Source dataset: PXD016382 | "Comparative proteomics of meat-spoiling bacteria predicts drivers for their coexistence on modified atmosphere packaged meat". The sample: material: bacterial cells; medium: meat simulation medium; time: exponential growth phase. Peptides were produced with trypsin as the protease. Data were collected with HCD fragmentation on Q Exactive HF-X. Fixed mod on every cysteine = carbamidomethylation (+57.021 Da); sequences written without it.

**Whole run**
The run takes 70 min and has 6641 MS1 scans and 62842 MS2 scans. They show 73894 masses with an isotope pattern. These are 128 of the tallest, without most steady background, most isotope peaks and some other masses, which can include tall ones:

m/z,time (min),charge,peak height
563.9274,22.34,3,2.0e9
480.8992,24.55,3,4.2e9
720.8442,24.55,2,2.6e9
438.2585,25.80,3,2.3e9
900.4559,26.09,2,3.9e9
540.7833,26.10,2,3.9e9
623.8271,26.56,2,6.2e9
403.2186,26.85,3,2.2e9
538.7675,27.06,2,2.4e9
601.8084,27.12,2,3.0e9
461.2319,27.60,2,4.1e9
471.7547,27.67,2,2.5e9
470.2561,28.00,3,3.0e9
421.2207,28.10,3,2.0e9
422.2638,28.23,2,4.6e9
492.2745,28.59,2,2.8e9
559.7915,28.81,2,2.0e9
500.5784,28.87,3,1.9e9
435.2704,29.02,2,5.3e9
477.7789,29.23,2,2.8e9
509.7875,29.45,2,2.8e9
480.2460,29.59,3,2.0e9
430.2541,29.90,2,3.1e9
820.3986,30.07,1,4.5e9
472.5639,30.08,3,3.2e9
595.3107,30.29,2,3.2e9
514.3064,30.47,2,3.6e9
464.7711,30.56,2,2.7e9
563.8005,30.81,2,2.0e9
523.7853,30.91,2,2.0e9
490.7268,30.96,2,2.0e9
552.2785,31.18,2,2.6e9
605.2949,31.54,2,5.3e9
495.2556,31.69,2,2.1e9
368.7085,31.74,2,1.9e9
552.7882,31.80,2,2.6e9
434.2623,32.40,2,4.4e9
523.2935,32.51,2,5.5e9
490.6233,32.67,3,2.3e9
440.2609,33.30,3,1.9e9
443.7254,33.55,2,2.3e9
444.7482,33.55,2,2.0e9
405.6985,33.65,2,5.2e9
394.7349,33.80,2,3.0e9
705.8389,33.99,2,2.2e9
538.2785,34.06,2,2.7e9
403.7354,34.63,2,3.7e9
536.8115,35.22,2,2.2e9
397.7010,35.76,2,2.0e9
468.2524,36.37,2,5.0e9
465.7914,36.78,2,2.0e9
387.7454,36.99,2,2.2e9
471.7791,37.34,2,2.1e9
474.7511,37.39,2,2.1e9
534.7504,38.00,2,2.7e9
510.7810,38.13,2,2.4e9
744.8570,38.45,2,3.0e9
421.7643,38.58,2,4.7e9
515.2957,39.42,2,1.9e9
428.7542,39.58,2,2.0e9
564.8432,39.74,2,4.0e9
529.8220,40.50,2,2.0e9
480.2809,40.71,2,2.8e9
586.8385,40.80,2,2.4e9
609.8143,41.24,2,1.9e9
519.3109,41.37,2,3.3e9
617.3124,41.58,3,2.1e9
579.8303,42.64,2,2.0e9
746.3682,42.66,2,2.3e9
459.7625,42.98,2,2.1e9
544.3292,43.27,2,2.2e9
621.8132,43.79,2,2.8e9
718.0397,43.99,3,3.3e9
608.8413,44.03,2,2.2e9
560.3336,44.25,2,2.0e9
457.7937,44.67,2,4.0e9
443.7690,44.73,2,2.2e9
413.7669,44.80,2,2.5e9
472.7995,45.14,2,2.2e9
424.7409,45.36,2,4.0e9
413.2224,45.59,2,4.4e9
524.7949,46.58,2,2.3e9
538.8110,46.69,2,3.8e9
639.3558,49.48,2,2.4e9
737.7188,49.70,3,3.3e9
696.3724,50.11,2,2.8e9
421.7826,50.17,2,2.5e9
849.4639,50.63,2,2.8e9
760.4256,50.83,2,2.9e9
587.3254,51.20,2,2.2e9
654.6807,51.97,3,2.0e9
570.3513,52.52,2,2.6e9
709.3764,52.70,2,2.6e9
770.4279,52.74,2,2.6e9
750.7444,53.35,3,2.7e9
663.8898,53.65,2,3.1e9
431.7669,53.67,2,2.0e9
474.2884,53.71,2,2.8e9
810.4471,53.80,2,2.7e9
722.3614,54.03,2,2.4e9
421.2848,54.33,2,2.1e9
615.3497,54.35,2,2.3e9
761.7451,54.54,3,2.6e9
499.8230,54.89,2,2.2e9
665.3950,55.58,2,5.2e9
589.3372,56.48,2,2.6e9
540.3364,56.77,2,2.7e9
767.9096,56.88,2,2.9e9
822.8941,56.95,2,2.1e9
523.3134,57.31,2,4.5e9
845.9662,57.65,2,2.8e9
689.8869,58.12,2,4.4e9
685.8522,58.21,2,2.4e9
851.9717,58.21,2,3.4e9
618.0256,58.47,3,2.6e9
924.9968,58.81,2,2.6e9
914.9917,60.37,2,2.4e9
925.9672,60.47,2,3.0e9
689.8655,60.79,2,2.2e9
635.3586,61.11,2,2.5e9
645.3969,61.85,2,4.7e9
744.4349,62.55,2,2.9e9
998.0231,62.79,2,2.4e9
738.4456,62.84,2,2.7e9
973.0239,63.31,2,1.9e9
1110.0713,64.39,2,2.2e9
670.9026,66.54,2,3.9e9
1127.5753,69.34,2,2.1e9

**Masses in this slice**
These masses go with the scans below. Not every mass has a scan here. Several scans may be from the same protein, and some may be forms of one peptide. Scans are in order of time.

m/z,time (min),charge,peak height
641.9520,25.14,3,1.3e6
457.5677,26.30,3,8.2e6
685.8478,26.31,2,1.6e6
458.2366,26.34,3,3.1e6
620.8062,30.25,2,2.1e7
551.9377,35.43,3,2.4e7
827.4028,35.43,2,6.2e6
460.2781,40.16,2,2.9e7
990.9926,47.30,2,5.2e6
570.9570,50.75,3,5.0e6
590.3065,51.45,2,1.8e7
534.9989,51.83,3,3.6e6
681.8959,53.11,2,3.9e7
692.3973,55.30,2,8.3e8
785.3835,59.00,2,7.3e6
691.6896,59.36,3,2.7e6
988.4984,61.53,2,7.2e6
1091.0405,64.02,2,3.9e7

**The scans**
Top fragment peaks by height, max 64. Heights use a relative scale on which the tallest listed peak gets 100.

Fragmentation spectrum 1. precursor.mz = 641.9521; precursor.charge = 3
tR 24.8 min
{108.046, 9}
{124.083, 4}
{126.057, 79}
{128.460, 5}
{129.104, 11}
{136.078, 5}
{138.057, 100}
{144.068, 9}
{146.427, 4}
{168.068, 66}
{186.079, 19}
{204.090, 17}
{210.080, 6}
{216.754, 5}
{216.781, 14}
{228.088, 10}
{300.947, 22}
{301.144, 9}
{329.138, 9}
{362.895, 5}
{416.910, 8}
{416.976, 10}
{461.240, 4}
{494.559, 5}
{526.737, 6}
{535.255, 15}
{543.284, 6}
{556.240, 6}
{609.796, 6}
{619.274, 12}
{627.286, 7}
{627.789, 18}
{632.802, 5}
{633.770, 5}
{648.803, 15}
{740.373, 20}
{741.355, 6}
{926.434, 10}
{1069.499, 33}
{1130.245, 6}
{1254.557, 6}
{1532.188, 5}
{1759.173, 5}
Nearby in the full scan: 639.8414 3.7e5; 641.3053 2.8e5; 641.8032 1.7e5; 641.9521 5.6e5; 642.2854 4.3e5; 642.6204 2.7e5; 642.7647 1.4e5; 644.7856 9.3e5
Assignment: no reliable match

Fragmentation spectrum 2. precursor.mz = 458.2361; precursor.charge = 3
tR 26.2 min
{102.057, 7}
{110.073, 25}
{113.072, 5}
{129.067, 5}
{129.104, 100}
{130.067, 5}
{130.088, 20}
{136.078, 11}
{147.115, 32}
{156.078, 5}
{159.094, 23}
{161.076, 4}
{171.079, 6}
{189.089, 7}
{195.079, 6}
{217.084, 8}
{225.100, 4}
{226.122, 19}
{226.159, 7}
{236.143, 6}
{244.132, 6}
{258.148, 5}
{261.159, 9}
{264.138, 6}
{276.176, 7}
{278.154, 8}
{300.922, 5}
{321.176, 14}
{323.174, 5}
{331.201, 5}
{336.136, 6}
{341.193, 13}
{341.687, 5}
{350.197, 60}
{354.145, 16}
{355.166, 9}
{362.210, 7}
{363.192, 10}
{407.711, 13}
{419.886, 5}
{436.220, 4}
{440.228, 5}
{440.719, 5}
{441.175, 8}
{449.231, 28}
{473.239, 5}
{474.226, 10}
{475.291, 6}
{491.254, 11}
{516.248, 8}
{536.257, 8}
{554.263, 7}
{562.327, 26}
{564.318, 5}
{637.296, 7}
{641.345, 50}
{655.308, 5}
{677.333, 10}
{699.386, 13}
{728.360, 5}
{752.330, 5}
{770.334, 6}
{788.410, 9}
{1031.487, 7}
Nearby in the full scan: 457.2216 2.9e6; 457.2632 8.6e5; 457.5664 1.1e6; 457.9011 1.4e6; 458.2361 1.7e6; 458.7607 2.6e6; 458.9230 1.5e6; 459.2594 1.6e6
Assignment: NPKPQEWQSEK selected as M+2
Chance of being right: 0.99
Source protein: Anaerobic ribonucleoside-triphosphate reductase-activating protein (nrdG, A0AAW9K8H6)
Fragment assignments:
{102.057, 7} <imm. E>
{110.073, 25} <?>
{113.072, 5} <?>
{129.067, 5} <?>
{129.104, 100} <y1-H2O>
{130.067, 5} <y2-NH3(2+)>
{130.088, 20} <y1-NH3>
{136.078, 11} <?>
{147.115, 32} <y1>
{156.078, 5} <?>
{159.094, 23} <imm. W>
{161.076, 4} <?>
{171.079, 6} <?>
{189.089, 7} <?>
{195.079, 6} <b2-NH3>
{217.084, 8} <?>
{225.100, 4} <?>
{226.122, 19} <?>
{226.159, 7} <?>
{236.143, 6} <?>
{244.132, 6} <?>
{258.148, 5} <y2-H2O>
{261.159, 9} <?>
{264.138, 6} <?>
{276.176, 7} <?>
{278.154, 8} <?>
{300.922, 5} <?>
{321.176, 14} <?>
{323.174, 5} <b3-NH3>
{331.201, 5} <?>
{336.136, 6} <?>
{341.193, 13} <?>
{341.687, 5} <?>
{350.197, 60} <?>
{354.145, 16} <?>
{355.166, 9} <internal-PQE>
{362.210, 7} <?>
{363.192, 10} <y3>
{407.711, 13} <?>
{419.886, 5} <?>
{436.220, 4} <?>
{440.228, 5} <?>
{440.719, 5} <b7(2+)>
{441.175, 8} <?>
{449.231, 28} <?>
{473.239, 5} <y4-H2O>
{474.226, 10} <y4-NH3>
{475.291, 6} <?>
{491.254, 11} <y4>
{516.248, 8} <y8(2+)>
{536.257, 8} <?>
{554.263, 7} <?>
{562.327, 26} <?>
{564.318, 5} <?>
{637.296, 7} <?>
{641.345, 50} <?>
{655.308, 5} <?>
{677.333, 10} <y5>
{699.386, 13} <?>
{728.360, 5} <?>
{752.330, 5} <?>
{770.334, 6} <?>
{788.410, 9} <?>
{1031.487, 7} <y8>

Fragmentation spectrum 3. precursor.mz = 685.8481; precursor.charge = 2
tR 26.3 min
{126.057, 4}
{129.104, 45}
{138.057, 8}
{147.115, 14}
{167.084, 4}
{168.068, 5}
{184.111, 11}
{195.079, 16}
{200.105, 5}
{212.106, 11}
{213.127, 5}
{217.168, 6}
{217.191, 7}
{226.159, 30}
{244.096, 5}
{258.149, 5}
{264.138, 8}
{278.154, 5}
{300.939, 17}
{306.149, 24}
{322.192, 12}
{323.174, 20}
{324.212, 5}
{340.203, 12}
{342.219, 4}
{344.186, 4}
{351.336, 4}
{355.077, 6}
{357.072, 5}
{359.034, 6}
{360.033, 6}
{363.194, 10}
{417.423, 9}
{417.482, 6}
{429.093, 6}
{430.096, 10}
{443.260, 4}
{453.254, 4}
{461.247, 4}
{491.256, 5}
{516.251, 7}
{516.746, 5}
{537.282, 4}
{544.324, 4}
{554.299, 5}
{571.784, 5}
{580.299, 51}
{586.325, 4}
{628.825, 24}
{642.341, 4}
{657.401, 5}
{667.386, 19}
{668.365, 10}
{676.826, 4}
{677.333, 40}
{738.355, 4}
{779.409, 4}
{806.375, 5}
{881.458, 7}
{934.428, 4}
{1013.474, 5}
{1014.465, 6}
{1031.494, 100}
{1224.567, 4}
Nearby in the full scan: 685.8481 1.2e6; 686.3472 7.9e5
Assignment: NPKPQEWQSEK
Chance of being right: 0.99
Source protein: Anaerobic ribonucleoside-triphosphate reductase-activating protein (nrdG, A0AAW9K8H6)
Fragment assignments:
{126.057, 4} <?>
{129.104, 45} <y1-H2O>
{138.057, 8} <?>
{147.115, 14} <y1>
{167.084, 4} <?>
{168.068, 5} <?>
{184.111, 11} <a2>
{195.079, 16} <b2-NH3>
{200.105, 5} <?>
{212.106, 11} <b2>
{213.127, 5} <?>
{217.168, 6} <?>
{217.191, 7} <?>
{226.159, 30} <internal-PK>
{244.096, 5} <?>
{258.149, 5} <y2-H2O>
{264.138, 8} <?>
{278.154, 5} <?>
{300.939, 17} <?>
{306.149, 24} <?>
{322.192, 12} <b3-H2O>
{323.174, 20} <b3-NH3>
{324.212, 5} <?>
{340.203, 12} <b3>
{342.219, 4} <?>
{344.186, 4} <?>
{351.336, 4} <?>
{355.077, 6} <?>
{357.072, 5} <?>
{359.034, 6} <?>
{360.033, 6} <?>
{363.194, 10} <y3>
{417.423, 9} <?>
{417.482, 6} <?>
{429.093, 6} <?>
{430.096, 10} <?>
{443.260, 4} <?>
{453.254, 4} <?>
{461.247, 4} <?>
{491.256, 5} <y4>
{516.251, 7} <y8(2+)>
{516.746, 5} <?>
{537.282, 4} <?>
{544.324, 4} <?>
{554.299, 5} <?>
{571.784, 5} <y9-NH3(2+)>
{580.299, 51} <y9(2+)>
{586.325, 4} <?>
{628.825, 24} <y10(2+)>
{642.341, 4} <?>
{657.401, 5} <?>
{667.386, 19} <?>
{668.365, 10} <?>
{676.826, 4} <?>
{677.333, 40} <y5>
{738.355, 4} <?>
{779.409, 4} <?>
{806.375, 5} <y6>
{881.458, 7} <?>
{934.428, 4} <y7>
{1013.474, 5} <y8-H2O>
{1014.465, 6} <y8-NH3>
{1031.494, 100} <y8>
{1224.567, 4} <b10>

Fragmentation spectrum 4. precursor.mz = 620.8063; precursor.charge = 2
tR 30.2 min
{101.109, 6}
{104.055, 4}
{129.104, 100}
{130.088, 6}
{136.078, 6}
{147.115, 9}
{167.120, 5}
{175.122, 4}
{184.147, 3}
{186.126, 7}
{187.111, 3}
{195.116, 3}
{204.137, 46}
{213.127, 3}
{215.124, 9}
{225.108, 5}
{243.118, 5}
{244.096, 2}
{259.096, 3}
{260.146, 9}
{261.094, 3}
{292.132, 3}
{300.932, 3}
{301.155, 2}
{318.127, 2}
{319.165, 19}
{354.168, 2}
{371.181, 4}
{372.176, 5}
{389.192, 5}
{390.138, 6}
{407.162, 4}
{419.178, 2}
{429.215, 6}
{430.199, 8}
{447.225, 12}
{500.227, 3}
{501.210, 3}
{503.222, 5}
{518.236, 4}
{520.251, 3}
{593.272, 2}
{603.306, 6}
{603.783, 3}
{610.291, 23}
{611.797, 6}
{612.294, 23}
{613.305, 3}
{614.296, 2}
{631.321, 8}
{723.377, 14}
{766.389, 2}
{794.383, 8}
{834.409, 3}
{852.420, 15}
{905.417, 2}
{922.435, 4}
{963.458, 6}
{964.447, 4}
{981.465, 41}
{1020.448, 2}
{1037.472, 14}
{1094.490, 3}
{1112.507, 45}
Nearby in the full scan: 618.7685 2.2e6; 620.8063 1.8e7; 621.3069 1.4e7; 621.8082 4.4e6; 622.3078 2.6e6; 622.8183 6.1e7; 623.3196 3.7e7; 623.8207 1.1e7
Assignment: KMEELYQDGK
Chance of being right: 0.99
Source protein: Aldo/keto reductase (RAK27_12590, A0AAW9KBF8)
Fragment assignments:
{101.109, 6} <a1>
{104.055, 4} <imm. M>
{129.104, 100} <y1-H2O>
{130.088, 6} <y1-NH3>
{136.078, 6} <imm. Y>
{147.115, 9} <y1>
{167.120, 5} <?>
{175.122, 4} <?>
{184.147, 3} <?>
{186.126, 7} <y2-H2O>
{187.111, 3} <y2-NH3>
{195.116, 3} <?>
{204.137, 46} <y2>
{213.127, 3} <?>
{215.124, 9} <?>
{225.108, 5} <?>
{243.118, 5} <b2-NH3>
{244.096, 2} <internal-QD>
{259.096, 3} <internal-EE>
{260.146, 9} <b2>
{261.094, 3} <internal-ME>
{292.132, 3} <internal-YQ>
{300.932, 3} <?>
{301.155, 2} <y3-H2O>
{318.127, 2} <?>
{319.165, 19} <y3>
{354.168, 2} <?>
{371.181, 4} <b3-H2O>
{372.176, 5} <?>
{389.192, 5} <b3>
{390.138, 6} <internal-MEE>
{407.162, 4} <internal-YQD>
{419.178, 2} <?>
{429.215, 6} <y4-H2O>
{430.199, 8} <y4-NH3>
{447.225, 12} <y4>
{500.227, 3} <b4-H2O>
{501.210, 3} <b4-NH3>
{503.222, 5} <internal-MEEL>
{518.236, 4} <b4>
{520.251, 3} <internal-LYQD>
{593.272, 2} <?>
{603.306, 6} <?>
{603.783, 3} <?>
{610.291, 23} <y5>
{611.797, 6} <p-H2O(2+)>
{612.294, 23} <p-NH3(2+)>
{613.305, 3} <b5-H2O>
{614.296, 2} <b5-NH3>
{631.321, 8} <b5>
{723.377, 14} <y6>
{766.389, 2} <a6>
{794.383, 8} <b6>
{834.409, 3} <y7-H2O>
{852.420, 15} <y7>
{905.417, 2} <b7-NH3>
{922.435, 4} <?>
{963.458, 6} <y8-H2O>
{964.447, 4} <y8-NH3>
{981.465, 41} <y8>
{1020.448, 2} <b8-NH3>
{1037.472, 14} <b8>
{1094.490, 3} <b9>
{1112.507, 45} <y9>

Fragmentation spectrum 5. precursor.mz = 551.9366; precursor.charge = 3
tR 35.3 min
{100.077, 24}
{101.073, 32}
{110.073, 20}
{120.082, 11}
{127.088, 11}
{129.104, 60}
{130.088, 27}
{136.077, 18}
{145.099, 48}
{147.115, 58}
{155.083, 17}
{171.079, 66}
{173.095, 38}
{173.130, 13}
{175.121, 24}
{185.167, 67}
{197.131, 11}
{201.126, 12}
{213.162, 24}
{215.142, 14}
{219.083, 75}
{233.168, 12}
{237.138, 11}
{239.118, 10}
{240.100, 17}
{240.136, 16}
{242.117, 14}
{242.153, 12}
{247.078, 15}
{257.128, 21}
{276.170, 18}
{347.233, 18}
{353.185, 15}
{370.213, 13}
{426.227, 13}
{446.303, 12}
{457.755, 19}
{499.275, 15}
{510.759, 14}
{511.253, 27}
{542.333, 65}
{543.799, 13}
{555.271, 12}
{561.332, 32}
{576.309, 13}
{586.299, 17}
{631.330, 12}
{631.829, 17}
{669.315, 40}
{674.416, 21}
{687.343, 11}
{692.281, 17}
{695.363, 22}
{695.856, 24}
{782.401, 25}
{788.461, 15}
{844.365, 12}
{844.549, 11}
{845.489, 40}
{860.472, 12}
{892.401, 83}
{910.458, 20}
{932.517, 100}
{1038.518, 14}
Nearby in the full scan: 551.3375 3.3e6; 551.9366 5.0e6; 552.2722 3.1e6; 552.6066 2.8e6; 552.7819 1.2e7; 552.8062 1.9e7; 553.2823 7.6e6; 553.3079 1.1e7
Assignment: DMQQIQQLNENHR
Chance of being right: 0.99
Source protein: Aldo/keto reductase (RAK27_12590, A0AAW9KBF8)
Fragment assignments:
{100.077, 24} <?>
{101.073, 32} <imm. Q>
{110.073, 20} <imm. H>
{120.082, 11} <?>
{127.088, 11} <?>
{129.104, 60} <?>
{130.088, 27} <?>
{136.077, 18} <?>
{145.099, 48} <?>
{147.115, 58} <?>
{155.083, 17} <?>
{171.079, 66} <?>
{173.095, 38} <?>
{173.130, 13} <?>
{175.121, 24} <y1>
{185.167, 67} <?>
{197.131, 11} <?>
{201.126, 12} <?>
{213.162, 24} <?>
{215.142, 14} <?>
{219.083, 75} <a2>
{233.168, 12} <?>
{237.138, 11} <?>
{239.118, 10} <?>
{240.100, 17} <?>
{240.136, 16} <?>
{242.117, 14} <?>
{242.153, 12} <?>
{247.078, 15} <b2>
{257.128, 21} <?>
{276.170, 18} <?>
{347.233, 18} <?>
{353.185, 15} <?>
{370.213, 13} <internal-QQI>
{426.227, 13} <y3>
{446.303, 12} <?>
{457.755, 19} <?>
{499.275, 15} <?>
{510.759, 14} <y8-H2O(2+)>
{511.253, 27} <y8-NH3(2+)>
{542.333, 65} <?>
{543.799, 13} <?>
{555.271, 12} <y4>
{561.332, 32} <?>
{576.309, 13} <y9(2+)>
{586.299, 17} <?>
{631.330, 12} <y10-H2O(2+)>
{631.829, 17} <y10-NH3(2+)>
{669.315, 40} <y5>
{674.416, 21} <?>
{687.343, 11} <?>
{692.281, 17} <?>
{695.363, 22} <y11-H2O(2+)>
{695.856, 24} <y11-NH3(2+)>
{782.401, 25} <y6>
{788.461, 15} <?>
{844.365, 12} <?>
{844.549, 11} <?>
{845.489, 40} <?>
{860.472, 12} <?>
{892.401, 83} <?>
{910.458, 20} <y7>
{932.517, 100} <?>
{1038.518, 14} <y8>
Probably mixed in: ATSGNIDVTVK, charge 2, m/z 552.81; its peaks: 147.12 y1, 173.10 b2, 347.23 y3, 446.30 y4, 561.33 y5, 674.42 y6, 788.46 y7, 845.49 y8, 932.52 y9

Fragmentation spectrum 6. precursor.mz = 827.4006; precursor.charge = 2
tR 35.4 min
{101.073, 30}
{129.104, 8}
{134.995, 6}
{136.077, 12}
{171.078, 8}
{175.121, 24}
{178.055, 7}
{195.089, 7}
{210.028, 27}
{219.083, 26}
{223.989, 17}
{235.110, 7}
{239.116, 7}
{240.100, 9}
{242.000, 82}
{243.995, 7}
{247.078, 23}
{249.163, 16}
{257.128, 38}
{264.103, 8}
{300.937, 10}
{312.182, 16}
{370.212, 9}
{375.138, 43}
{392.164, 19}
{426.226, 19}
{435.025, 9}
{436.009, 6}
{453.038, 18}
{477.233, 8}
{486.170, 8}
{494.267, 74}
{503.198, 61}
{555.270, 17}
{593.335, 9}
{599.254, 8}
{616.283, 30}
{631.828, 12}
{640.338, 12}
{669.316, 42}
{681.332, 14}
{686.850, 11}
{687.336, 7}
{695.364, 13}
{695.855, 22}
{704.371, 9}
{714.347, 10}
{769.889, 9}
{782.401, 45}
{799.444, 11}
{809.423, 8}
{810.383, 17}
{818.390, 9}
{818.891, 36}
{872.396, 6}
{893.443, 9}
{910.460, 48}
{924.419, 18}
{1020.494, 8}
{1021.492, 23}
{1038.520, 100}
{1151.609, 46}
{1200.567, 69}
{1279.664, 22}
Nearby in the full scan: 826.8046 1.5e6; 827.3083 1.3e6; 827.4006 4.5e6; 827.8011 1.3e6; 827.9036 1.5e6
Same neutral mass as scan 5, in a different charge state and at about the same time. Recurring here: that scan's b2, y1, y3, y4, y5, y6, y7 and y8.
Assignment: DMQQIQQLNENHR
Chance of being right: 0.99
Source protein: Aldo/keto reductase (RAK27_12590, A0AAW9KBF8)
Fragment assignments:
{101.073, 30} <imm. Q>
{129.104, 8} <?>
{134.995, 6} <?>
{136.077, 12} <?>
{171.078, 8} <?>
{175.121, 24} <y1>
{178.055, 7} <?>
{195.089, 7} <?>
{210.028, 27} <?>
{219.083, 26} <a2>
{223.989, 17} <?>
{235.110, 7} <?>
{239.116, 7} <?>
{240.100, 9} <?>
{242.000, 82} <?>
{243.995, 7} <?>
{247.078, 23} <b2>
{249.163, 16} <?>
{257.128, 38} <internal-QQ>
{264.103, 8} <?>
{300.937, 10} <?>
{312.182, 16} <y2>
{370.212, 9} <internal-QQI>
{375.138, 43} <b3>
{392.164, 19} <?>
{426.226, 19} <y3>
{435.025, 9} <?>
{436.009, 6} <?>
{453.038, 18} <?>
{477.233, 8} <?>
{486.170, 8} <b4-NH3>
{494.267, 74} <?>
{503.198, 61} <b4>
{555.270, 17} <y4>
{593.335, 9} <?>
{599.254, 8} <b5-NH3>
{616.283, 30} <b5>
{631.828, 12} <y10-NH3(2+)>
{640.338, 12} <y10(2+)>
{669.316, 42} <y5>
{681.332, 14} <?>
{686.850, 11} <?>
{687.336, 7} <?>
{695.364, 13} <y11-H2O(2+)>
{695.855, 22} <y11-NH3(2+)>
{704.371, 9} <y11(2+)>
{714.347, 10} <?>
{769.889, 9} <y12(2+)>
{782.401, 45} <y6>
{799.444, 11} <?>
{809.423, 8} <?>
{810.383, 17} <?>
{818.390, 9} <p-H2O(2+)>
{818.891, 36} <p-NH3(2+)>
{872.396, 6} <b7>
{893.443, 9} <y7-NH3>
{910.460, 48} <y7>
{924.419, 18} <?>
{1020.494, 8} <?>
{1021.492, 23} <y8-NH3>
{1038.520, 100} <y8>
{1151.609, 46} <y9>
{1200.567, 69} <?>
{1279.664, 22} <y10>

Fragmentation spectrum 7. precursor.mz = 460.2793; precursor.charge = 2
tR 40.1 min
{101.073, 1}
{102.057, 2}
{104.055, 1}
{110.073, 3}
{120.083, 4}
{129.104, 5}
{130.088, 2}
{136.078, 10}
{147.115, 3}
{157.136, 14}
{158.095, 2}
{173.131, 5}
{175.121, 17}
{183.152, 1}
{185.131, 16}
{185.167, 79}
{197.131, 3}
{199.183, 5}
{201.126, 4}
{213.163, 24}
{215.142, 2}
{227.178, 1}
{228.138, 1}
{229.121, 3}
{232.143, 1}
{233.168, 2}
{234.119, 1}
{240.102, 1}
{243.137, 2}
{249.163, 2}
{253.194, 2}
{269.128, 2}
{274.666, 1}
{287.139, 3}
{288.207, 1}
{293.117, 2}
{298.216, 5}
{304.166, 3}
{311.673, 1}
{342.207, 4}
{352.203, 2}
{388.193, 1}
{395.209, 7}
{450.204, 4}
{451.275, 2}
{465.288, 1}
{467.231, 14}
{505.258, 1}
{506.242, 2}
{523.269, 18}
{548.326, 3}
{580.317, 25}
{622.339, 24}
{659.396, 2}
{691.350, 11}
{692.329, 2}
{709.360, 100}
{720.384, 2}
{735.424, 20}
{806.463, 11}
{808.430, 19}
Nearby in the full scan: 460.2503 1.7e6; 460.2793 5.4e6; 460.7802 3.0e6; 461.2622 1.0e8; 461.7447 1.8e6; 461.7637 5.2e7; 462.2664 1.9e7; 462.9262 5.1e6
Assignment: LAIVQGYR
Chance of being right: 0.99
Source protein: Aldo/keto reductase (RAK27_12590, A0AAW9KBF8)
Fragment assignments:
{101.073, 1} <imm. Q>
{102.057, 2} <?>
{104.055, 1} <?>
{110.073, 3} <?>
{120.083, 4} <?>
{129.104, 5} <?>
{130.088, 2} <?>
{136.078, 10} <imm. Y>
{147.115, 3} <?>
{157.136, 14} <a2>
{158.095, 2} <y1-NH3>
{173.131, 5} <?>
{175.121, 17} <y1>
{183.152, 1} <?>
{185.131, 16} <b2>
{185.167, 79} <?>
{197.131, 3} <?>
{199.183, 5} <?>
{201.126, 4} <?>
{213.163, 24} <?>
{215.142, 2} <?>
{227.178, 1} <?>
{228.138, 1} <?>
{229.121, 3} <?>
{232.143, 1} <?>
{233.168, 2} <?>
{234.119, 1} <?>
{240.102, 1} <?>
{243.137, 2} <?>
{249.163, 2} <?>
{253.194, 2} <?>
{269.128, 2} <?>
{274.666, 1} <?>
{287.139, 3} <?>
{288.207, 1} <?>
{293.117, 2} <?>
{298.216, 5} <b3>
{304.166, 3} <?>
{311.673, 1} <y5(2+)>
{342.207, 4} <?>
{352.203, 2} <?>
{388.193, 1} <?>
{395.209, 7} <y3>
{450.204, 4} <?>
{451.275, 2} <p-H2O(2+)>
{465.288, 1} <?>
{467.231, 14} <?>
{505.258, 1} <y4-H2O>
{506.242, 2} <y4-NH3>
{523.269, 18} <y4>
{548.326, 3} <?>
{580.317, 25} <?>
{622.339, 24} <y5>
{659.396, 2} <?>
{691.350, 11} <?>
{692.329, 2} <?>
{709.360, 100} <?>
{720.384, 2} <?>
{735.424, 20} <y6>
{806.463, 11} <y7>
{808.430, 19} <?>

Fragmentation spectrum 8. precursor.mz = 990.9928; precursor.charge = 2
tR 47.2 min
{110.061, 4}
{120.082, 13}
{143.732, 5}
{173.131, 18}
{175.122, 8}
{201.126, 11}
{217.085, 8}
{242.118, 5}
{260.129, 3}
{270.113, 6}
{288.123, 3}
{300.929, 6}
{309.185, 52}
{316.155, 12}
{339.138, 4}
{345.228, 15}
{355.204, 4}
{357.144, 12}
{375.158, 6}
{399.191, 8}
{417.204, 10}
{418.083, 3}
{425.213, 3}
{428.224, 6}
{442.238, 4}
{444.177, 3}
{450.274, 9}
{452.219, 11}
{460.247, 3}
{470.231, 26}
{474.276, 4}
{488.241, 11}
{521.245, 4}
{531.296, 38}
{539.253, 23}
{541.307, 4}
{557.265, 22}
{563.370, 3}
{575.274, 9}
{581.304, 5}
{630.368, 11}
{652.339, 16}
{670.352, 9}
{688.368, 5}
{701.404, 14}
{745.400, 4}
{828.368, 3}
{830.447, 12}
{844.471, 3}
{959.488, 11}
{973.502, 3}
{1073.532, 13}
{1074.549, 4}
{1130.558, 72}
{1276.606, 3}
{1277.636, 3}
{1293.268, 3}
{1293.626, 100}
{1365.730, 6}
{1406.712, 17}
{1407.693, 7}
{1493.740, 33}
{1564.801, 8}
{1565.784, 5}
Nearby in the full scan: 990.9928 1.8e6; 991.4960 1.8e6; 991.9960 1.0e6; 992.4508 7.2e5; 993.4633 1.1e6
Assignment: SIDTASIYGNEEAVGEGIR
Chance of being right: 0.99
Source protein: Aldo/keto reductase (RAK27_12590, A0AAW9KBF8)
Fragment assignments:
{110.061, 4} <?>
{120.082, 13} <?>
{143.732, 5} <?>
{173.131, 18} <a2>
{175.122, 8} <y1>
{201.126, 11} <b2>
{217.085, 8} <internal-DT>
{242.118, 5} <internal-TAS-H2O>
{260.129, 3} <internal-TAS>
{270.113, 6} <internal-DTA-H2O>
{288.123, 3} <internal-DTA>
{300.929, 6} <?>
{309.185, 52} <?>
{316.155, 12} <b3>
{339.138, 4} <?>
{345.228, 15} <y3>
{355.204, 4} <?>
{357.144, 12} <?>
{375.158, 6} <internal-DTAS>
{399.191, 8} <b4-H2O>
{417.204, 10} <b4>
{418.083, 3} <?>
{425.213, 3} <?>
{428.224, 6} <?>
{442.238, 4} <?>
{444.177, 3} <internal-NEEA>
{450.274, 9} <?>
{452.219, 11} <?>
{460.247, 3} <a5>
{470.231, 26} <b5-H2O>
{474.276, 4} <y4>
{488.241, 11} <b5>
{521.245, 4} <?>
{531.296, 38} <y5>
{539.253, 23} <?>
{541.307, 4} <?>
{557.265, 22} <b6-H2O>
{563.370, 3} <?>
{575.274, 9} <b6>
{581.304, 5} <?>
{630.368, 11} <y6>
{652.339, 16} <?>
{670.352, 9} <b7-H2O>
{688.368, 5} <?>
{701.404, 14} <y7>
{745.400, 4} <?>
{828.368, 3} <?>
{830.447, 12} <y8>
{844.471, 3} <?>
{959.488, 11} <y9>
{973.502, 3} <?>
{1073.532, 13} <y10>
{1074.549, 4} <?>
{1130.558, 72} <y11>
{1276.606, 3} <y12-NH3>
{1277.636, 3} <?>
{1293.268, 3} <?>
{1293.626, 100} <y12>
{1365.730, 6} <?>
{1406.712, 17} <y13>
{1407.693, 7} <?>
{1493.740, 33} <y14>
{1564.801, 8} <?>
{1565.784, 5} <?>

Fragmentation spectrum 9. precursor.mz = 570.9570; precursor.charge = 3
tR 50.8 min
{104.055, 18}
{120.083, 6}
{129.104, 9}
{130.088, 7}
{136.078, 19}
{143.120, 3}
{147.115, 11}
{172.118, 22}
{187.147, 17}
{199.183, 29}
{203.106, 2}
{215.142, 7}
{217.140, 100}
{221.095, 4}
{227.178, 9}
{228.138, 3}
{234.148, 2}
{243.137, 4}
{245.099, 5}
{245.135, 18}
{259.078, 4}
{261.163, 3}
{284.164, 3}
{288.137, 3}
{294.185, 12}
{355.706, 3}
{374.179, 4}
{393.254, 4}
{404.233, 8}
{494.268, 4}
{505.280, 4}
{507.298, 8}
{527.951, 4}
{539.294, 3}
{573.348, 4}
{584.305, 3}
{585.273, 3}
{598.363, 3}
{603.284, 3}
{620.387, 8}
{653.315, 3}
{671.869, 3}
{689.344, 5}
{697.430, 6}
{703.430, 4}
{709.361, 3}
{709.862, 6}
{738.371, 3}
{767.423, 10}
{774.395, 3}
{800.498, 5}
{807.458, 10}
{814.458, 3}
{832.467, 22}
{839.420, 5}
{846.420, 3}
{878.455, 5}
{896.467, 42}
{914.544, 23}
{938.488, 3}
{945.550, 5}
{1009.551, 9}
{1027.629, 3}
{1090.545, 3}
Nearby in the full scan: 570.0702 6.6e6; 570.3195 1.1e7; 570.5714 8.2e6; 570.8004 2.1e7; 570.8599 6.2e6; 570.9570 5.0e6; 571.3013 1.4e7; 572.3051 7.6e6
Assignment: YGITWMLHSQPYSK
Chance of being right: 0.90
Source protein: Glyoxalase/bleomycin resistance/extradiol dioxygenase family protein (RAK27_04510, A0AAW9JRI6)
Fragment assignments:
{104.055, 18} <imm. M>
{120.083, 6} <?>
{129.104, 9} <y1-H2O>
{130.088, 7} <y1-NH3>
{136.078, 19} <imm. Y>
{143.120, 3} <?>
{147.115, 11} <y1>
{172.118, 22} <?>
{187.147, 17} <?>
{199.183, 29} <?>
{203.106, 2} <?>
{215.142, 7} <?>
{217.140, 100} <?>
{221.095, 4} <b2>
{227.178, 9} <?>
{228.138, 3} <?>
{234.148, 2} <y2>
{243.137, 4} <?>
{245.099, 5} <?>
{245.135, 18} <?>
{259.078, 4} <?>
{261.163, 3} <?>
{284.164, 3} <?>
{288.137, 3} <?>
{294.185, 12} <?>
{355.706, 3} <?>
{374.179, 4} <?>
{393.254, 4} <?>
{404.233, 8} <?>
{494.268, 4} <y4>
{505.280, 4} <?>
{507.298, 8} <?>
{527.951, 4} <?>
{539.294, 3} <?>
{573.348, 4} <?>
{584.305, 3} <?>
{585.273, 3} <?>
{598.363, 3} <?>
{603.284, 3} <?>
{620.387, 8} <?>
{653.315, 3} <?>
{671.869, 3} <?>
{689.344, 5} <y11(2+)>
{697.430, 6} <?>
{703.430, 4} <?>
{709.361, 3} <y6>
{709.862, 6} <?>
{738.371, 3} <?>
{767.423, 10} <?>
{774.395, 3} <y13(2+)>
{800.498, 5} <?>
{807.458, 10} <?>
{814.458, 3} <?>
{832.467, 22} <?>
{839.420, 5} <?>
{846.420, 3} <y7>
{878.455, 5} <?>
{896.467, 42} <?>
{914.544, 23} <?>
{938.488, 3} <?>
{945.550, 5} <?>
{1009.551, 9} <?>
{1027.629, 3} <?>
{1090.545, 3} <y9>
Probably mixed in: MIEM[+15.9949]LNVFK, charge 2, m/z 570.80; its peaks: 245.14 b2, 294.19 y2, 374.18 b3, 393.25 y3, 507.30 y4, 620.39 y5, 767.42 y6, 896.47 y7, 1009.55 y8

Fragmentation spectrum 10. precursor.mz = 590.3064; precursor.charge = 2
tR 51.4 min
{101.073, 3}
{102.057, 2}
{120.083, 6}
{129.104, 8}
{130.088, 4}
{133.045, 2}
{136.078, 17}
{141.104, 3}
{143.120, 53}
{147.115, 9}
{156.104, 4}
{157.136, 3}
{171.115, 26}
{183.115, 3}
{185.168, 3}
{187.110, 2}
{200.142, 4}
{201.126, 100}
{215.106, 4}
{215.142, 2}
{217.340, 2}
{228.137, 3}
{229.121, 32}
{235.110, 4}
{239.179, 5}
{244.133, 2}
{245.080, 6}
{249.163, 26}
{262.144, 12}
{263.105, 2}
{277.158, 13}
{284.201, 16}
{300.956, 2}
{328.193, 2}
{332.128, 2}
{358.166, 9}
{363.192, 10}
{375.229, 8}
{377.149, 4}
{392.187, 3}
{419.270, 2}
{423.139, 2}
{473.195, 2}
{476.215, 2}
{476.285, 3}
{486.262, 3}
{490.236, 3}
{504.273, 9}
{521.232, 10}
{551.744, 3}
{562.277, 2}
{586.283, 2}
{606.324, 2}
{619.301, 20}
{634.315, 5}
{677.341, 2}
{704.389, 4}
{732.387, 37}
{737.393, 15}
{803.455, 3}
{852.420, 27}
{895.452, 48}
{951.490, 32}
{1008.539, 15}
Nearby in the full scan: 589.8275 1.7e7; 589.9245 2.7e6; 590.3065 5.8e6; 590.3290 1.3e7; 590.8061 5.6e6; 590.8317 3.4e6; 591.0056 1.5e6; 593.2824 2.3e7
Assignment: DIVDFNLSEK
Chance of being right: 0.99
Source protein: Aldo/keto reductase (RAK27_12590, A0AAW9KBF8)
Fragment assignments:
{101.073, 3} <?>
{102.057, 2} <imm. E>
{120.083, 6} <imm. F>
{129.104, 8} <y1-H2O>
{130.088, 4} <y1-NH3>
{133.045, 2} <?>
{136.078, 17} <?>
{141.104, 3} <?>
{143.120, 53} <?>
{147.115, 9} <y1>
{156.104, 4} <?>
{157.136, 3} <?>
{171.115, 26} <?>
{183.115, 3} <?>
{185.168, 3} <?>
{187.110, 2} <?>
{200.142, 4} <?>
{201.126, 100} <a2>
{215.106, 4} <?>
{215.142, 2} <?>
{217.340, 2} <?>
{228.137, 3} <?>
{229.121, 32} <b2>
{235.110, 4} <?>
{239.179, 5} <?>
{244.133, 2} <?>
{245.080, 6} <?>
{249.163, 26} <?>
{262.144, 12} <?>
{263.105, 2} <?>
{277.158, 13} <?>
{284.201, 16} <?>
{300.956, 2} <?>
{328.193, 2} <b3>
{332.128, 2} <?>
{358.166, 9} <?>
{363.192, 10} <y3>
{375.229, 8} <?>
{377.149, 4} <internal-DFN>
{392.187, 3} <?>
{419.270, 2} <?>
{423.139, 2} <?>
{473.195, 2} <?>
{476.215, 2} <?>
{476.285, 3} <?>
{486.262, 3} <?>
{490.236, 3} <internal-DFNL>
{504.273, 9} <?>
{521.232, 10} <?>
{551.744, 3} <?>
{562.277, 2} <?>
{586.283, 2} <?>
{606.324, 2} <?>
{619.301, 20} <?>
{634.315, 5} <?>
{677.341, 2} <?>
{704.389, 4} <?>
{732.387, 37} <?>
{737.393, 15} <y6>
{803.455, 3} <?>
{852.420, 27} <y7>
{895.452, 48} <?>
{951.490, 32} <y8>
{1008.539, 15} <?>
Probably mixed in: GIIYIDEIDK, charge 2, m/z 589.83; its peaks: 171.12 b2, 262.14 y2, 284.20 b3, 375.23 y3, 504.27 y4, 619.30 y5, 732.39 y6, 895.45 y7, 1008.54 y8

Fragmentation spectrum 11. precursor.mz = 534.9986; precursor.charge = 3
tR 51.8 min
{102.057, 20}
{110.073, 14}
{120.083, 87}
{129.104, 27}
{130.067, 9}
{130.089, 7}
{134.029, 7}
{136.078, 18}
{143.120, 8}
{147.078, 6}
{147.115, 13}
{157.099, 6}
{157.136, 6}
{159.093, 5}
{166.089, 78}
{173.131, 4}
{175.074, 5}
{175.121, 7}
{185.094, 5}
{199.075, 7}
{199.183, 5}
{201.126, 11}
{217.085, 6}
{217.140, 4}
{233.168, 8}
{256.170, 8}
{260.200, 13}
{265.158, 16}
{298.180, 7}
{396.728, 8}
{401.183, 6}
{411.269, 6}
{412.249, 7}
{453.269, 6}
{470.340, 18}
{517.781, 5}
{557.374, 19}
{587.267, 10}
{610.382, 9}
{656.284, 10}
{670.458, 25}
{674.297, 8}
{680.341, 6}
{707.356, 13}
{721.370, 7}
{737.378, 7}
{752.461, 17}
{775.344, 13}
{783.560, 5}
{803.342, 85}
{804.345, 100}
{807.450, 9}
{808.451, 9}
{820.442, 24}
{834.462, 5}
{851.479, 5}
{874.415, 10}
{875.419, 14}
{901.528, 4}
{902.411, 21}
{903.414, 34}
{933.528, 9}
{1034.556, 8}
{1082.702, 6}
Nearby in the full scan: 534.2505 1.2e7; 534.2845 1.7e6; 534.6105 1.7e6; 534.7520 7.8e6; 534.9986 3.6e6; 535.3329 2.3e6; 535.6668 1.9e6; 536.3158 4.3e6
Assignment: VGQVHGELIISPILK
Chance of being right: 0.99
Source protein: Uracil-DNA glycosylase (RAK27_17760, A0AAW9JUI1)
Fragment assignments:
{102.057, 20} <imm. E>
{110.073, 14} <imm. H>
{120.083, 87} <?>
{129.104, 27} <a2>
{130.067, 9} <?>
{130.089, 7} <y1-NH3>
{134.029, 7} <?>
{136.078, 18} <?>
{143.120, 8} <?>
{147.078, 6} <?>
{147.115, 13} <y1>
{157.099, 6} <b2>
{157.136, 6} <?>
{159.093, 5} <?>
{166.089, 78} <?>
{173.131, 4} <?>
{175.074, 5} <?>
{175.121, 7} <?>
{185.094, 5} <?>
{199.075, 7} <?>
{199.183, 5} <?>
{201.126, 11} <?>
{217.085, 6} <?>
{217.140, 4} <?>
{233.168, 8} <?>
{256.170, 8} <?>
{260.200, 13} <y2>
{265.158, 16} <?>
{298.180, 7} <internal-ISP>
{396.728, 8} <?>
{401.183, 6} <?>
{411.269, 6} <?>
{412.249, 7} <?>
{453.269, 6} <?>
{470.340, 18} <y4>
{517.781, 5} <?>
{557.374, 19} <y5>
{587.267, 10} <?>
{610.382, 9} <y11(2+)>
{656.284, 10} <?>
{670.458, 25} <y6>
{674.297, 8} <?>
{680.341, 6} <?>
{707.356, 13} <b7>
{721.370, 7} <?>
{737.378, 7} <?>
{752.461, 17} <y14(2+)>
{775.344, 13} <?>
{783.560, 5} <?>
{803.342, 85} <?>
{804.345, 100} <?>
{807.450, 9} <?>
{808.451, 9} <?>
{820.442, 24} <b8>
{834.462, 5} <?>
{851.479, 5} <?>
{874.415, 10} <?>
{875.419, 14} <?>
{901.528, 4} <?>
{902.411, 21} <?>
{903.414, 34} <?>
{933.528, 9} <b9>
{1034.556, 8} <?>
{1082.702, 6} <y10>
Probably mixed in: RDEWSEVF, charge 2, m/z 534.25; its peaks: 166.09 y1, 265.16 y2, 401.18 b3, 587.27 b4, 674.30 b5, 803.34 b6, 902.41 b7

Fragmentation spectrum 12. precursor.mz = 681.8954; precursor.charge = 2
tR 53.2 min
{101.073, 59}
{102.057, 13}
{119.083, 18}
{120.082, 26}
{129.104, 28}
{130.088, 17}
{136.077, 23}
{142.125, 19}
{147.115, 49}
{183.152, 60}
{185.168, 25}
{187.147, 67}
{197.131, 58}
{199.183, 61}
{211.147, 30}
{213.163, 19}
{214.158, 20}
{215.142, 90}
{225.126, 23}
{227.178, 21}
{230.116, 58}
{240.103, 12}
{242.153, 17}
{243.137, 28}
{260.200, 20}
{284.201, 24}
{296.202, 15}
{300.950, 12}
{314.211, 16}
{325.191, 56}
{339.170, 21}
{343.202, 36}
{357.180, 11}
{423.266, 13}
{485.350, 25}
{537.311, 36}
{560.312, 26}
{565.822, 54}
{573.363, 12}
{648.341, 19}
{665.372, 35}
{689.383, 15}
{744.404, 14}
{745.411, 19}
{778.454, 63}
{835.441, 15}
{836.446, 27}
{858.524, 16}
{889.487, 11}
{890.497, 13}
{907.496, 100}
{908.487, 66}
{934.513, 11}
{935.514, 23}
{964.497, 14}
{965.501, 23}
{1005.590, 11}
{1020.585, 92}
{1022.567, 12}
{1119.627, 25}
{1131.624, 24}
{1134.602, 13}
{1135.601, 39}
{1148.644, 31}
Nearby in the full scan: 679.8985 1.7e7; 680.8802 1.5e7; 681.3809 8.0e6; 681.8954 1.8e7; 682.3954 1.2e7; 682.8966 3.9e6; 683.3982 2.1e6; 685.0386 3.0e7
Assignment: LTQLELQNYLK
Chance of being right: 0.99
Source protein: Aldo/keto reductase (RAK27_12590, A0AAW9KBF8)
Fragment assignments:
{101.073, 59} <imm. Q>
{102.057, 13} <imm. E>
{119.083, 18} <?>
{120.082, 26} <?>
{129.104, 28} <y1-H2O>
{130.088, 17} <y1-NH3>
{136.077, 23} <imm. Y>
{142.125, 19} <?>
{147.115, 49} <y1>
{183.152, 60} <?>
{185.168, 25} <?>
{187.147, 67} <a2>
{197.131, 58} <b2-H2O>
{199.183, 61} <?>
{211.147, 30} <?>
{213.163, 19} <?>
{214.158, 20} <internal-QL-CO>
{215.142, 90} <b2>
{225.126, 23} <internal-LE-H2O>
{227.178, 21} <?>
{230.116, 58} <internal-TQ>
{240.103, 12} <?>
{242.153, 17} <internal-QL>
{243.137, 28} <internal-LE>
{260.200, 20} <y2>
{284.201, 24} <?>
{296.202, 15} <?>
{300.950, 12} <?>
{314.211, 16} <?>
{325.191, 56} <b3-H2O>
{339.170, 21} <?>
{343.202, 36} <b3>
{357.180, 11} <?>
{423.266, 13} <y3>
{485.350, 25} <?>
{537.311, 36} <y4>
{560.312, 26} <?>
{565.822, 54} <y9-H2O(2+)>
{573.363, 12} <?>
{648.341, 19} <y5-NH3>
{665.372, 35} <y5>
{689.383, 15} <?>
{744.404, 14} <?>
{745.411, 19} <?>
{778.454, 63} <y6>
{835.441, 15} <?>
{836.446, 27} <?>
{858.524, 16} <?>
{889.487, 11} <y7-H2O>
{890.497, 13} <?>
{907.496, 100} <y7>
{908.487, 66} <?>
{934.513, 11} <?>
{935.514, 23} <?>
{964.497, 14} <?>
{965.501, 23} <?>
{1005.590, 11} <?>
{1020.585, 92} <y8>
{1022.567, 12} <?>
{1119.627, 25} <?>
{1131.624, 24} <y9-NH3>
{1134.602, 13} <?>
{1135.601, 39} <?>
{1148.644, 31} <y9>
Probably mixed in: IVTIVGFGAEQVK, charge 2, m/z 680.91; its peaks: 213.16 b2, 314.21 b3, 835.44 y8, 858.52 b9, 934.51 y9

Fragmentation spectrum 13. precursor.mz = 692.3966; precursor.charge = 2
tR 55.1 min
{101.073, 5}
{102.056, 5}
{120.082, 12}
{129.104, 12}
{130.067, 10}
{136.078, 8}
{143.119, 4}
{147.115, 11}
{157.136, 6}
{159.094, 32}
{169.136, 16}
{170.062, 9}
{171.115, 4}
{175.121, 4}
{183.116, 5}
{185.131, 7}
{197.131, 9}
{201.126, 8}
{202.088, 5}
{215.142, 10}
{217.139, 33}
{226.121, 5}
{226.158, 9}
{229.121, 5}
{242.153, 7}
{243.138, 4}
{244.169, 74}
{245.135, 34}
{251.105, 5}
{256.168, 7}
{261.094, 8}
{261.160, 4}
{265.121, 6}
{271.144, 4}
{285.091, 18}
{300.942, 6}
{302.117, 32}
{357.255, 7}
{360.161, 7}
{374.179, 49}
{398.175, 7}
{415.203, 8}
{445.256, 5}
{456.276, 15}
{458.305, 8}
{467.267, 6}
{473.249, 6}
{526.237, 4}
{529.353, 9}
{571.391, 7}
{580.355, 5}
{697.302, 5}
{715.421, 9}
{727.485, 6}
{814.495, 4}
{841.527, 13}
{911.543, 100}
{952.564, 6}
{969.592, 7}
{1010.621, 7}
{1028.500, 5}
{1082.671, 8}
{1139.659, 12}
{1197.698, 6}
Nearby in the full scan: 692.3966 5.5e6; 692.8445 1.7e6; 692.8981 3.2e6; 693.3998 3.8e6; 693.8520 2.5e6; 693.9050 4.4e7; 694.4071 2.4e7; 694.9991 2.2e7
Assignment: WDLQNGVITIPK
Chance of being right: 0.99
Source protein: Aldo/keto reductase (RAK27_12590, A0AAW9KBF8)
Fragment assignments:
{101.073, 5} <imm. Q>
{102.056, 5} <?>
{120.082, 12} <?>
{129.104, 12} <y1-H2O>
{130.067, 10} <?>
{136.078, 8} <?>
{143.119, 4} <?>
{147.115, 11} <y1>
{157.136, 6} <?>
{159.094, 32} <imm. W>
{169.136, 16} <?>
{170.062, 9} <?>
{171.115, 4} <?>
{175.121, 4} <?>
{183.116, 5} <?>
{185.131, 7} <?>
{197.131, 9} <?>
{201.126, 8} <?>
{202.088, 5} <?>
{215.142, 10} <?>
{217.139, 33} <?>
{226.121, 5} <?>
{226.158, 9} <y2-H2O>
{229.121, 5} <?>
{242.153, 7} <?>
{243.138, 4} <?>
{244.169, 74} <y2>
{245.135, 34} <?>
{251.105, 5} <?>
{256.168, 7} <?>
{261.094, 8} <?>
{261.160, 4} <?>
{265.121, 6} <?>
{271.144, 4} <internal-NGV>
{285.091, 18} <?>
{300.942, 6} <?>
{302.117, 32} <b2>
{357.255, 7} <y3>
{360.161, 7} <?>
{374.179, 49} <?>
{398.175, 7} <?>
{415.203, 8} <b3>
{445.256, 5} <?>
{456.276, 15} <?>
{458.305, 8} <y4>
{467.267, 6} <?>
{473.249, 6} <?>
{526.237, 4} <b4-NH3>
{529.353, 9} <?>
{571.391, 7} <y5>
{580.355, 5} <?>
{697.302, 5} <b6-NH3>
{715.421, 9} <?>
{727.485, 6} <y7>
{814.495, 4} <?>
{841.527, 13} <y8>
{911.543, 100} <?>
{952.564, 6} <y9-NH3>
{969.592, 7} <y9>
{1010.621, 7} <?>
{1028.500, 5} <?>
{1082.671, 8} <y10>
{1139.659, 12} <?>
{1197.698, 6} <y11>
Probably mixed in: IMEVPVGEALIGR, charge 2, m/z 692.40; its peaks: 175.12 y1, 245.14 b2, 374.18 b3, 473.25 b4, 529.35 y5, 715.42 y7, 911.54 y9, 1139.66 y11

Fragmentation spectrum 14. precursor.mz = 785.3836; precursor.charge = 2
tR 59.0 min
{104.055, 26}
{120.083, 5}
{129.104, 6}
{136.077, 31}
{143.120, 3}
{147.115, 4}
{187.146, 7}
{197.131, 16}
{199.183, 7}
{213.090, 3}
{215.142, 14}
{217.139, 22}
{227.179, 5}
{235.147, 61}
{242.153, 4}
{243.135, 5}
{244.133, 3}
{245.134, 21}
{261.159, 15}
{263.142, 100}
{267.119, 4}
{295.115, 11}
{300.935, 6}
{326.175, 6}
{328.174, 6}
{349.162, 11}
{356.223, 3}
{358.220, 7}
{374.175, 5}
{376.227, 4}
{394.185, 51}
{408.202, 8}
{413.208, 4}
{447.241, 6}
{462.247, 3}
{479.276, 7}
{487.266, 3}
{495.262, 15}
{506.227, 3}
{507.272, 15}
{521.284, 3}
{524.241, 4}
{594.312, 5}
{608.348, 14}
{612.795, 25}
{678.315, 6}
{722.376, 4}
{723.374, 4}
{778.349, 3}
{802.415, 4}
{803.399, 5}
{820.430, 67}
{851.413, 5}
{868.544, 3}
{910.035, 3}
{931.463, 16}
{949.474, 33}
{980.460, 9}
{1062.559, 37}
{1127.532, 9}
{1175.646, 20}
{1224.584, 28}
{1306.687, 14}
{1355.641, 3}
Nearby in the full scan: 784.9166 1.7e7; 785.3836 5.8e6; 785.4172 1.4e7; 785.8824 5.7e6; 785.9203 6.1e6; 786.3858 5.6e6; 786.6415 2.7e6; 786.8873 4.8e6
Assignment: ITMPFEEQFWGGK
Chance of being right: 0.99
Source protein: Glyoxalase/bleomycin resistance/extradiol dioxygenase family protein (RAK27_04510, A0AAW9JRI6)
Fragment assignments:
{104.055, 26} <imm. M>
{120.083, 5} <imm. F>
{129.104, 6} <y1-H2O>
{136.077, 31} <?>
{143.120, 3} <?>
{147.115, 4} <y1>
{187.146, 7} <a2>
{197.131, 16} <b2-H2O>
{199.183, 7} <?>
{213.090, 3} <?>
{215.142, 14} <b2>
{217.139, 22} <?>
{227.179, 5} <?>
{235.147, 61} <?>
{242.153, 4} <?>
{243.135, 5} <?>
{244.133, 3} <y3-NH3>
{245.134, 21} <?>
{261.159, 15} <y3>
{263.142, 100} <?>
{267.119, 4} <?>
{295.115, 11} <?>
{300.935, 6} <?>
{326.175, 6} <?>
{328.174, 6} <b3-H2O>
{349.162, 11} <?>
{356.223, 3} <?>
{358.220, 7} <?>
{374.175, 5} <internal-PFE>
{376.227, 4} <?>
{394.185, 51} <?>
{408.202, 8} <?>
{413.208, 4} <?>
{447.241, 6} <y4>
{462.247, 3} <?>
{479.276, 7} <?>
{487.266, 3} <?>
{495.262, 15} <?>
{506.227, 3} <?>
{507.272, 15} <?>
{521.284, 3} <?>
{524.241, 4} <?>
{594.312, 5} <y5>
{608.348, 14} <?>
{612.795, 25} <y10(2+)>
{678.315, 6} <y11(2+)>
{722.376, 4} <y6>
{723.374, 4} <?>
{778.349, 3} <internal-PFEEQF>
{802.415, 4} <?>
{803.399, 5} <?>
{820.430, 67} <?>
{851.413, 5} <y7>
{868.544, 3} <?>
{910.035, 3} <?>
{931.463, 16} <?>
{949.474, 33} <?>
{980.460, 9} <y8>
{1062.559, 37} <?>
{1127.532, 9} <y9>
{1175.646, 20} <?>
{1224.584, 28} <y10>
{1306.687, 14} <?>
{1355.641, 3} <?>
Probably mixed in: VYMLIEPDLSFNK, charge 2, m/z 784.91; its peaks: 263.14 b2, 394.19 b3, 495.26 y4, 507.27 b4, 608.35 y5, 723.37 y6, 820.43 y7, 949.47 y8, 1062.56 y9, 1175.65 y10, 1306.69 y11

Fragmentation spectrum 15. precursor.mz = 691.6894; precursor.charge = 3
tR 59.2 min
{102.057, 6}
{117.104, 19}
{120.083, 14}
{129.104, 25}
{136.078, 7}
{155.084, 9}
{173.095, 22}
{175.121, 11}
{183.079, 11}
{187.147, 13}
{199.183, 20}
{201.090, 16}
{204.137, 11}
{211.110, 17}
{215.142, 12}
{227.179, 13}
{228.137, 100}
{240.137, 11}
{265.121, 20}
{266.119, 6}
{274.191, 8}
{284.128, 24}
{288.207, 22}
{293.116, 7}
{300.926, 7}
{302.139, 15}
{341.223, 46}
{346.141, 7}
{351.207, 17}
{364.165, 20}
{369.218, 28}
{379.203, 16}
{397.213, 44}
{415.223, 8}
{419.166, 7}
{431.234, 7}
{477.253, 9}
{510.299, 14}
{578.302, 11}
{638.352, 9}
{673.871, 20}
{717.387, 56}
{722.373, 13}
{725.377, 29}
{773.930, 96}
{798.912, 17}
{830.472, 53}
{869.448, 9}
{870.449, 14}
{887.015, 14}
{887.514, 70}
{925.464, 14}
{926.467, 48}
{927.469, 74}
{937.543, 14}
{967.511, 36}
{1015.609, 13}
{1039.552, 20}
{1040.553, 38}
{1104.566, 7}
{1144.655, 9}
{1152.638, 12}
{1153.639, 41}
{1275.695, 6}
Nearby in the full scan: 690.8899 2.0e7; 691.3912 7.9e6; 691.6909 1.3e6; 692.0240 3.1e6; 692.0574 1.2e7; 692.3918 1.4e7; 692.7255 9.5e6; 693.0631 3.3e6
Assignment: EYAIFPTFHPASIFYNR
Chance of being right: 0.90
Source protein: Uracil-DNA glycosylase (RAK27_17760, A0AAW9JUI1)
Fragment assignments:
{102.057, 6} <a1>
{117.104, 19} <?>
{120.083, 14} <imm. F>
{129.104, 25} <?>
{136.078, 7} <imm. Y>
{155.084, 9} <?>
{173.095, 22} <?>
{175.121, 11} <y1>
{183.079, 11} <?>
{187.147, 13} <?>
{199.183, 20} <?>
{201.090, 16} <?>
{204.137, 11} <?>
{211.110, 17} <?>
{215.142, 12} <?>
{227.179, 13} <?>
{228.137, 100} <?>
{240.137, 11} <?>
{265.121, 20} <a2>
{266.119, 6} <?>
{274.191, 8} <?>
{284.128, 24} <?>
{288.207, 22} <?>
{293.116, 7} <b2>
{300.926, 7} <?>
{302.139, 15} <?>
{341.223, 46} <?>
{346.141, 7} <b3-H2O>
{351.207, 17} <?>
{364.165, 20} <?>
{369.218, 28} <?>
{379.203, 16} <?>
{397.213, 44} <?>
{415.223, 8} <?>
{419.166, 7} <?>
{431.234, 7} <?>
{477.253, 9} <?>
{510.299, 14} <?>
{578.302, 11} <?>
{638.352, 9} <?>
{673.871, 20} <?>
{717.387, 56} <?>
{722.373, 13} <?>
{725.377, 29} <y12(2+)>
{773.930, 96} <?>
{798.912, 17} <y13(2+)>
{830.472, 53} <?>
{869.448, 9} <?>
{870.449, 14} <?>
{887.015, 14} <?>
{887.514, 70} <?>
{925.464, 14} <?>
{926.467, 48} <?>
{927.469, 74} <?>
{937.543, 14} <?>
{967.511, 36} <y8>
{1015.609, 13} <?>
{1039.552, 20} <?>
{1040.553, 38} <?>
{1104.566, 7} <y9>
{1144.655, 9} <?>
{1152.638, 12} <?>
{1153.639, 41} <?>
{1275.695, 6} <?>
Probably mixed in: EATLILSAMEKPVLTLCGK, charge 3, m/z 692.06; its peaks: 201.09 b2, 204.14 y2, 302.14 b3, 415.22 b4, 477.25 y4, 578.30 y5, 887.51 y8, 1015.61 y9, 1144.66 y10, 1275.70 y11

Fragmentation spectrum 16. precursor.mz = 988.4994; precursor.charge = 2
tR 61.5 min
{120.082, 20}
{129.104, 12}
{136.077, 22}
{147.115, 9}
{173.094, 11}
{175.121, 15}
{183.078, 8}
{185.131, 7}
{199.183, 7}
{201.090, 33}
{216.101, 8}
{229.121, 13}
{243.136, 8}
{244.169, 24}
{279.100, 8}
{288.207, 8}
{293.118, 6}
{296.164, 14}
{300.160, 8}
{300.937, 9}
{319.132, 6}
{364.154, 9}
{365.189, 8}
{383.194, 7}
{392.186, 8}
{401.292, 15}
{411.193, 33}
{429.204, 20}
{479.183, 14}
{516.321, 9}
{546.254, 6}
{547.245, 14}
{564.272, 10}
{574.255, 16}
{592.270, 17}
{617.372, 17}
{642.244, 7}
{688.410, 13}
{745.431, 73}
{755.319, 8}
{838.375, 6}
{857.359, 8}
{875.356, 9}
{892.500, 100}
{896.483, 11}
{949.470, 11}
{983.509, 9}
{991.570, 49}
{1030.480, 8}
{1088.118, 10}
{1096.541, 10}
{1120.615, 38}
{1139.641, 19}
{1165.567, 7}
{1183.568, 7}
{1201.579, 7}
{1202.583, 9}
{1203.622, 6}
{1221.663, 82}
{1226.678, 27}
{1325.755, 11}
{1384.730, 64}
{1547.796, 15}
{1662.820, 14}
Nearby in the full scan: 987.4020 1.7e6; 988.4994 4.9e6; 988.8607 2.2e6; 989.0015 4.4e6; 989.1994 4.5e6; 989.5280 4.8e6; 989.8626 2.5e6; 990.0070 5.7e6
Assignment: EALDYYTEVFGATDIIR
Chance of being right: 0.99
Source protein: Glyoxalase/bleomycin resistance/extradiol dioxygenase family protein (RAK27_04510, A0AAW9JRI6)
Fragment assignments:
{120.082, 20} <imm. F>
{129.104, 12} <?>
{136.077, 22} <imm. Y>
{147.115, 9} <?>
{173.094, 11} <a2>
{175.121, 15} <y1>
{183.078, 8} <b2-H2O>
{185.131, 7} <internal-AL>
{199.183, 7} <?>
{201.090, 33} <b2>
{216.101, 8} <?>
{229.121, 13} <internal-LD>
{243.136, 8} <?>
{244.169, 24} <?>
{279.100, 8} <internal-DY>
{288.207, 8} <y2>
{293.118, 6} <?>
{296.164, 14} <b3-H2O>
{300.160, 8} <internal-ALD>
{300.937, 9} <?>
{319.132, 6} <?>
{364.154, 9} <?>
{365.189, 8} <?>
{383.194, 7} <?>
{392.186, 8} <internal-LDY>
{401.292, 15} <y3>
{411.193, 33} <b4-H2O>
{429.204, 20} <b4>
{479.183, 14} <?>
{516.321, 9} <y4>
{546.254, 6} <?>
{547.245, 14} <?>
{564.272, 10} <a5>
{574.255, 16} <b5-H2O>
{592.270, 17} <b5>
{617.372, 17} <y5>
{642.244, 7} <?>
{688.410, 13} <y6>
{745.431, 73} <y7>
{755.319, 8} <?>
{838.375, 6} <b7-H2O>
{857.359, 8} <?>
{875.356, 9} <?>
{892.500, 100} <y8>
{896.483, 11} <?>
{949.470, 11} <?>
{983.509, 9} <?>
{991.570, 49} <y9>
{1030.480, 8} <?>
{1088.118, 10} <?>
{1096.541, 10} <?>
{1120.615, 38} <y10>
{1139.641, 19} <?>
{1165.567, 7} <?>
{1183.568, 7} <?>
{1201.579, 7} <?>
{1202.583, 9} <?>
{1203.622, 6} <?>
{1221.663, 82} <y11>
{1226.678, 27} <?>
{1325.755, 11} <?>
{1384.730, 64} <y12>
{1547.796, 15} <y13>
{1662.820, 14} <y14>

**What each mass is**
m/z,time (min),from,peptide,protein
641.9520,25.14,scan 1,unassigned,-
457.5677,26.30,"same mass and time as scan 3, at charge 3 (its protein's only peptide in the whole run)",NPKPQEWQSEK,nrdG (rests on one peptide)
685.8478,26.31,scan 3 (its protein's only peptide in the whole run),NPKPQEWQSEK,nrdG (rests on one peptide)
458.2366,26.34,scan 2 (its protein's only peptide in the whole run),NPKPQEWQSEK selected as M+2,nrdG (rests on one peptide)
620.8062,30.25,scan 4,KMEELYQDGK,Aldo/keto reductase (A0AAW9KBF8)
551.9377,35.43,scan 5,DMQQIQQLNENHR,Aldo/keto reductase (A0AAW9KBF8)
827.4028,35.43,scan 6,DMQQIQQLNENHR,Aldo/keto reductase (A0AAW9KBF8)
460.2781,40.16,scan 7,LAIVQGYR,Aldo/keto reductase (A0AAW9KBF8)
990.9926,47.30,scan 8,SIDTASIYGNEEAVGEGIR,Aldo/keto reductase (A0AAW9KBF8)
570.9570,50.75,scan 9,YGITWMLHSQPYSK,Glyoxalase/bleomycin resistance/extradiol dioxygenase family protein (A0AAW9JRI6)
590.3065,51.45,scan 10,DIVDFNLSEK,Aldo/keto reductase (A0AAW9KBF8)
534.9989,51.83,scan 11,VGQVHGELIISPILK,Uracil-DNA glycosylase (A0AAW9JUI1)
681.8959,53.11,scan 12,LTQLELQNYLK,Aldo/keto reductase (A0AAW9KBF8)
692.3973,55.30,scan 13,WDLQNGVITIPK,Aldo/keto reductase (A0AAW9KBF8)
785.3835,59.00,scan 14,ITMPFEEQFWGGK,Glyoxalase/bleomycin resistance/extradiol dioxygenase family protein (A0AAW9JRI6)
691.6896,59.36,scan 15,EYAIFPTFHPASIFYNR,Uracil-DNA glycosylase (A0AAW9JUI1)
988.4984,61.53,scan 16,EALDYYTEVFGATDIIR,Glyoxalase/bleomycin resistance/extradiol dioxygenase family protein (A0AAW9JRI6)
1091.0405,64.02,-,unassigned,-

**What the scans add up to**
- Scans 4, 5, 6, 7, 8, 10, 12 and 13: 7 peptides of Aldo/keto reductase (RAK27_12590, A0AAW9KBF8). These scans cover residues 39-65, 129-138, 174-184, 225-236 and 248-270 of its 280 residues.
- Scans 9, 14 and 16: 3 peptides of Glyoxalase/bleomycin resistance/extradiol dioxygenase family protein (RAK27_04510, A0AAW9JRI6). These scans cover residues 15-31, 113-125 and 133-146 of its 152 residues.
- Scans 11 and 15: 2 peptides of Uracil-DNA glycosylase (RAK27_17760, A0AAW9JUI1). These scans cover residues 144-158 and 173-189 of its 212 residues.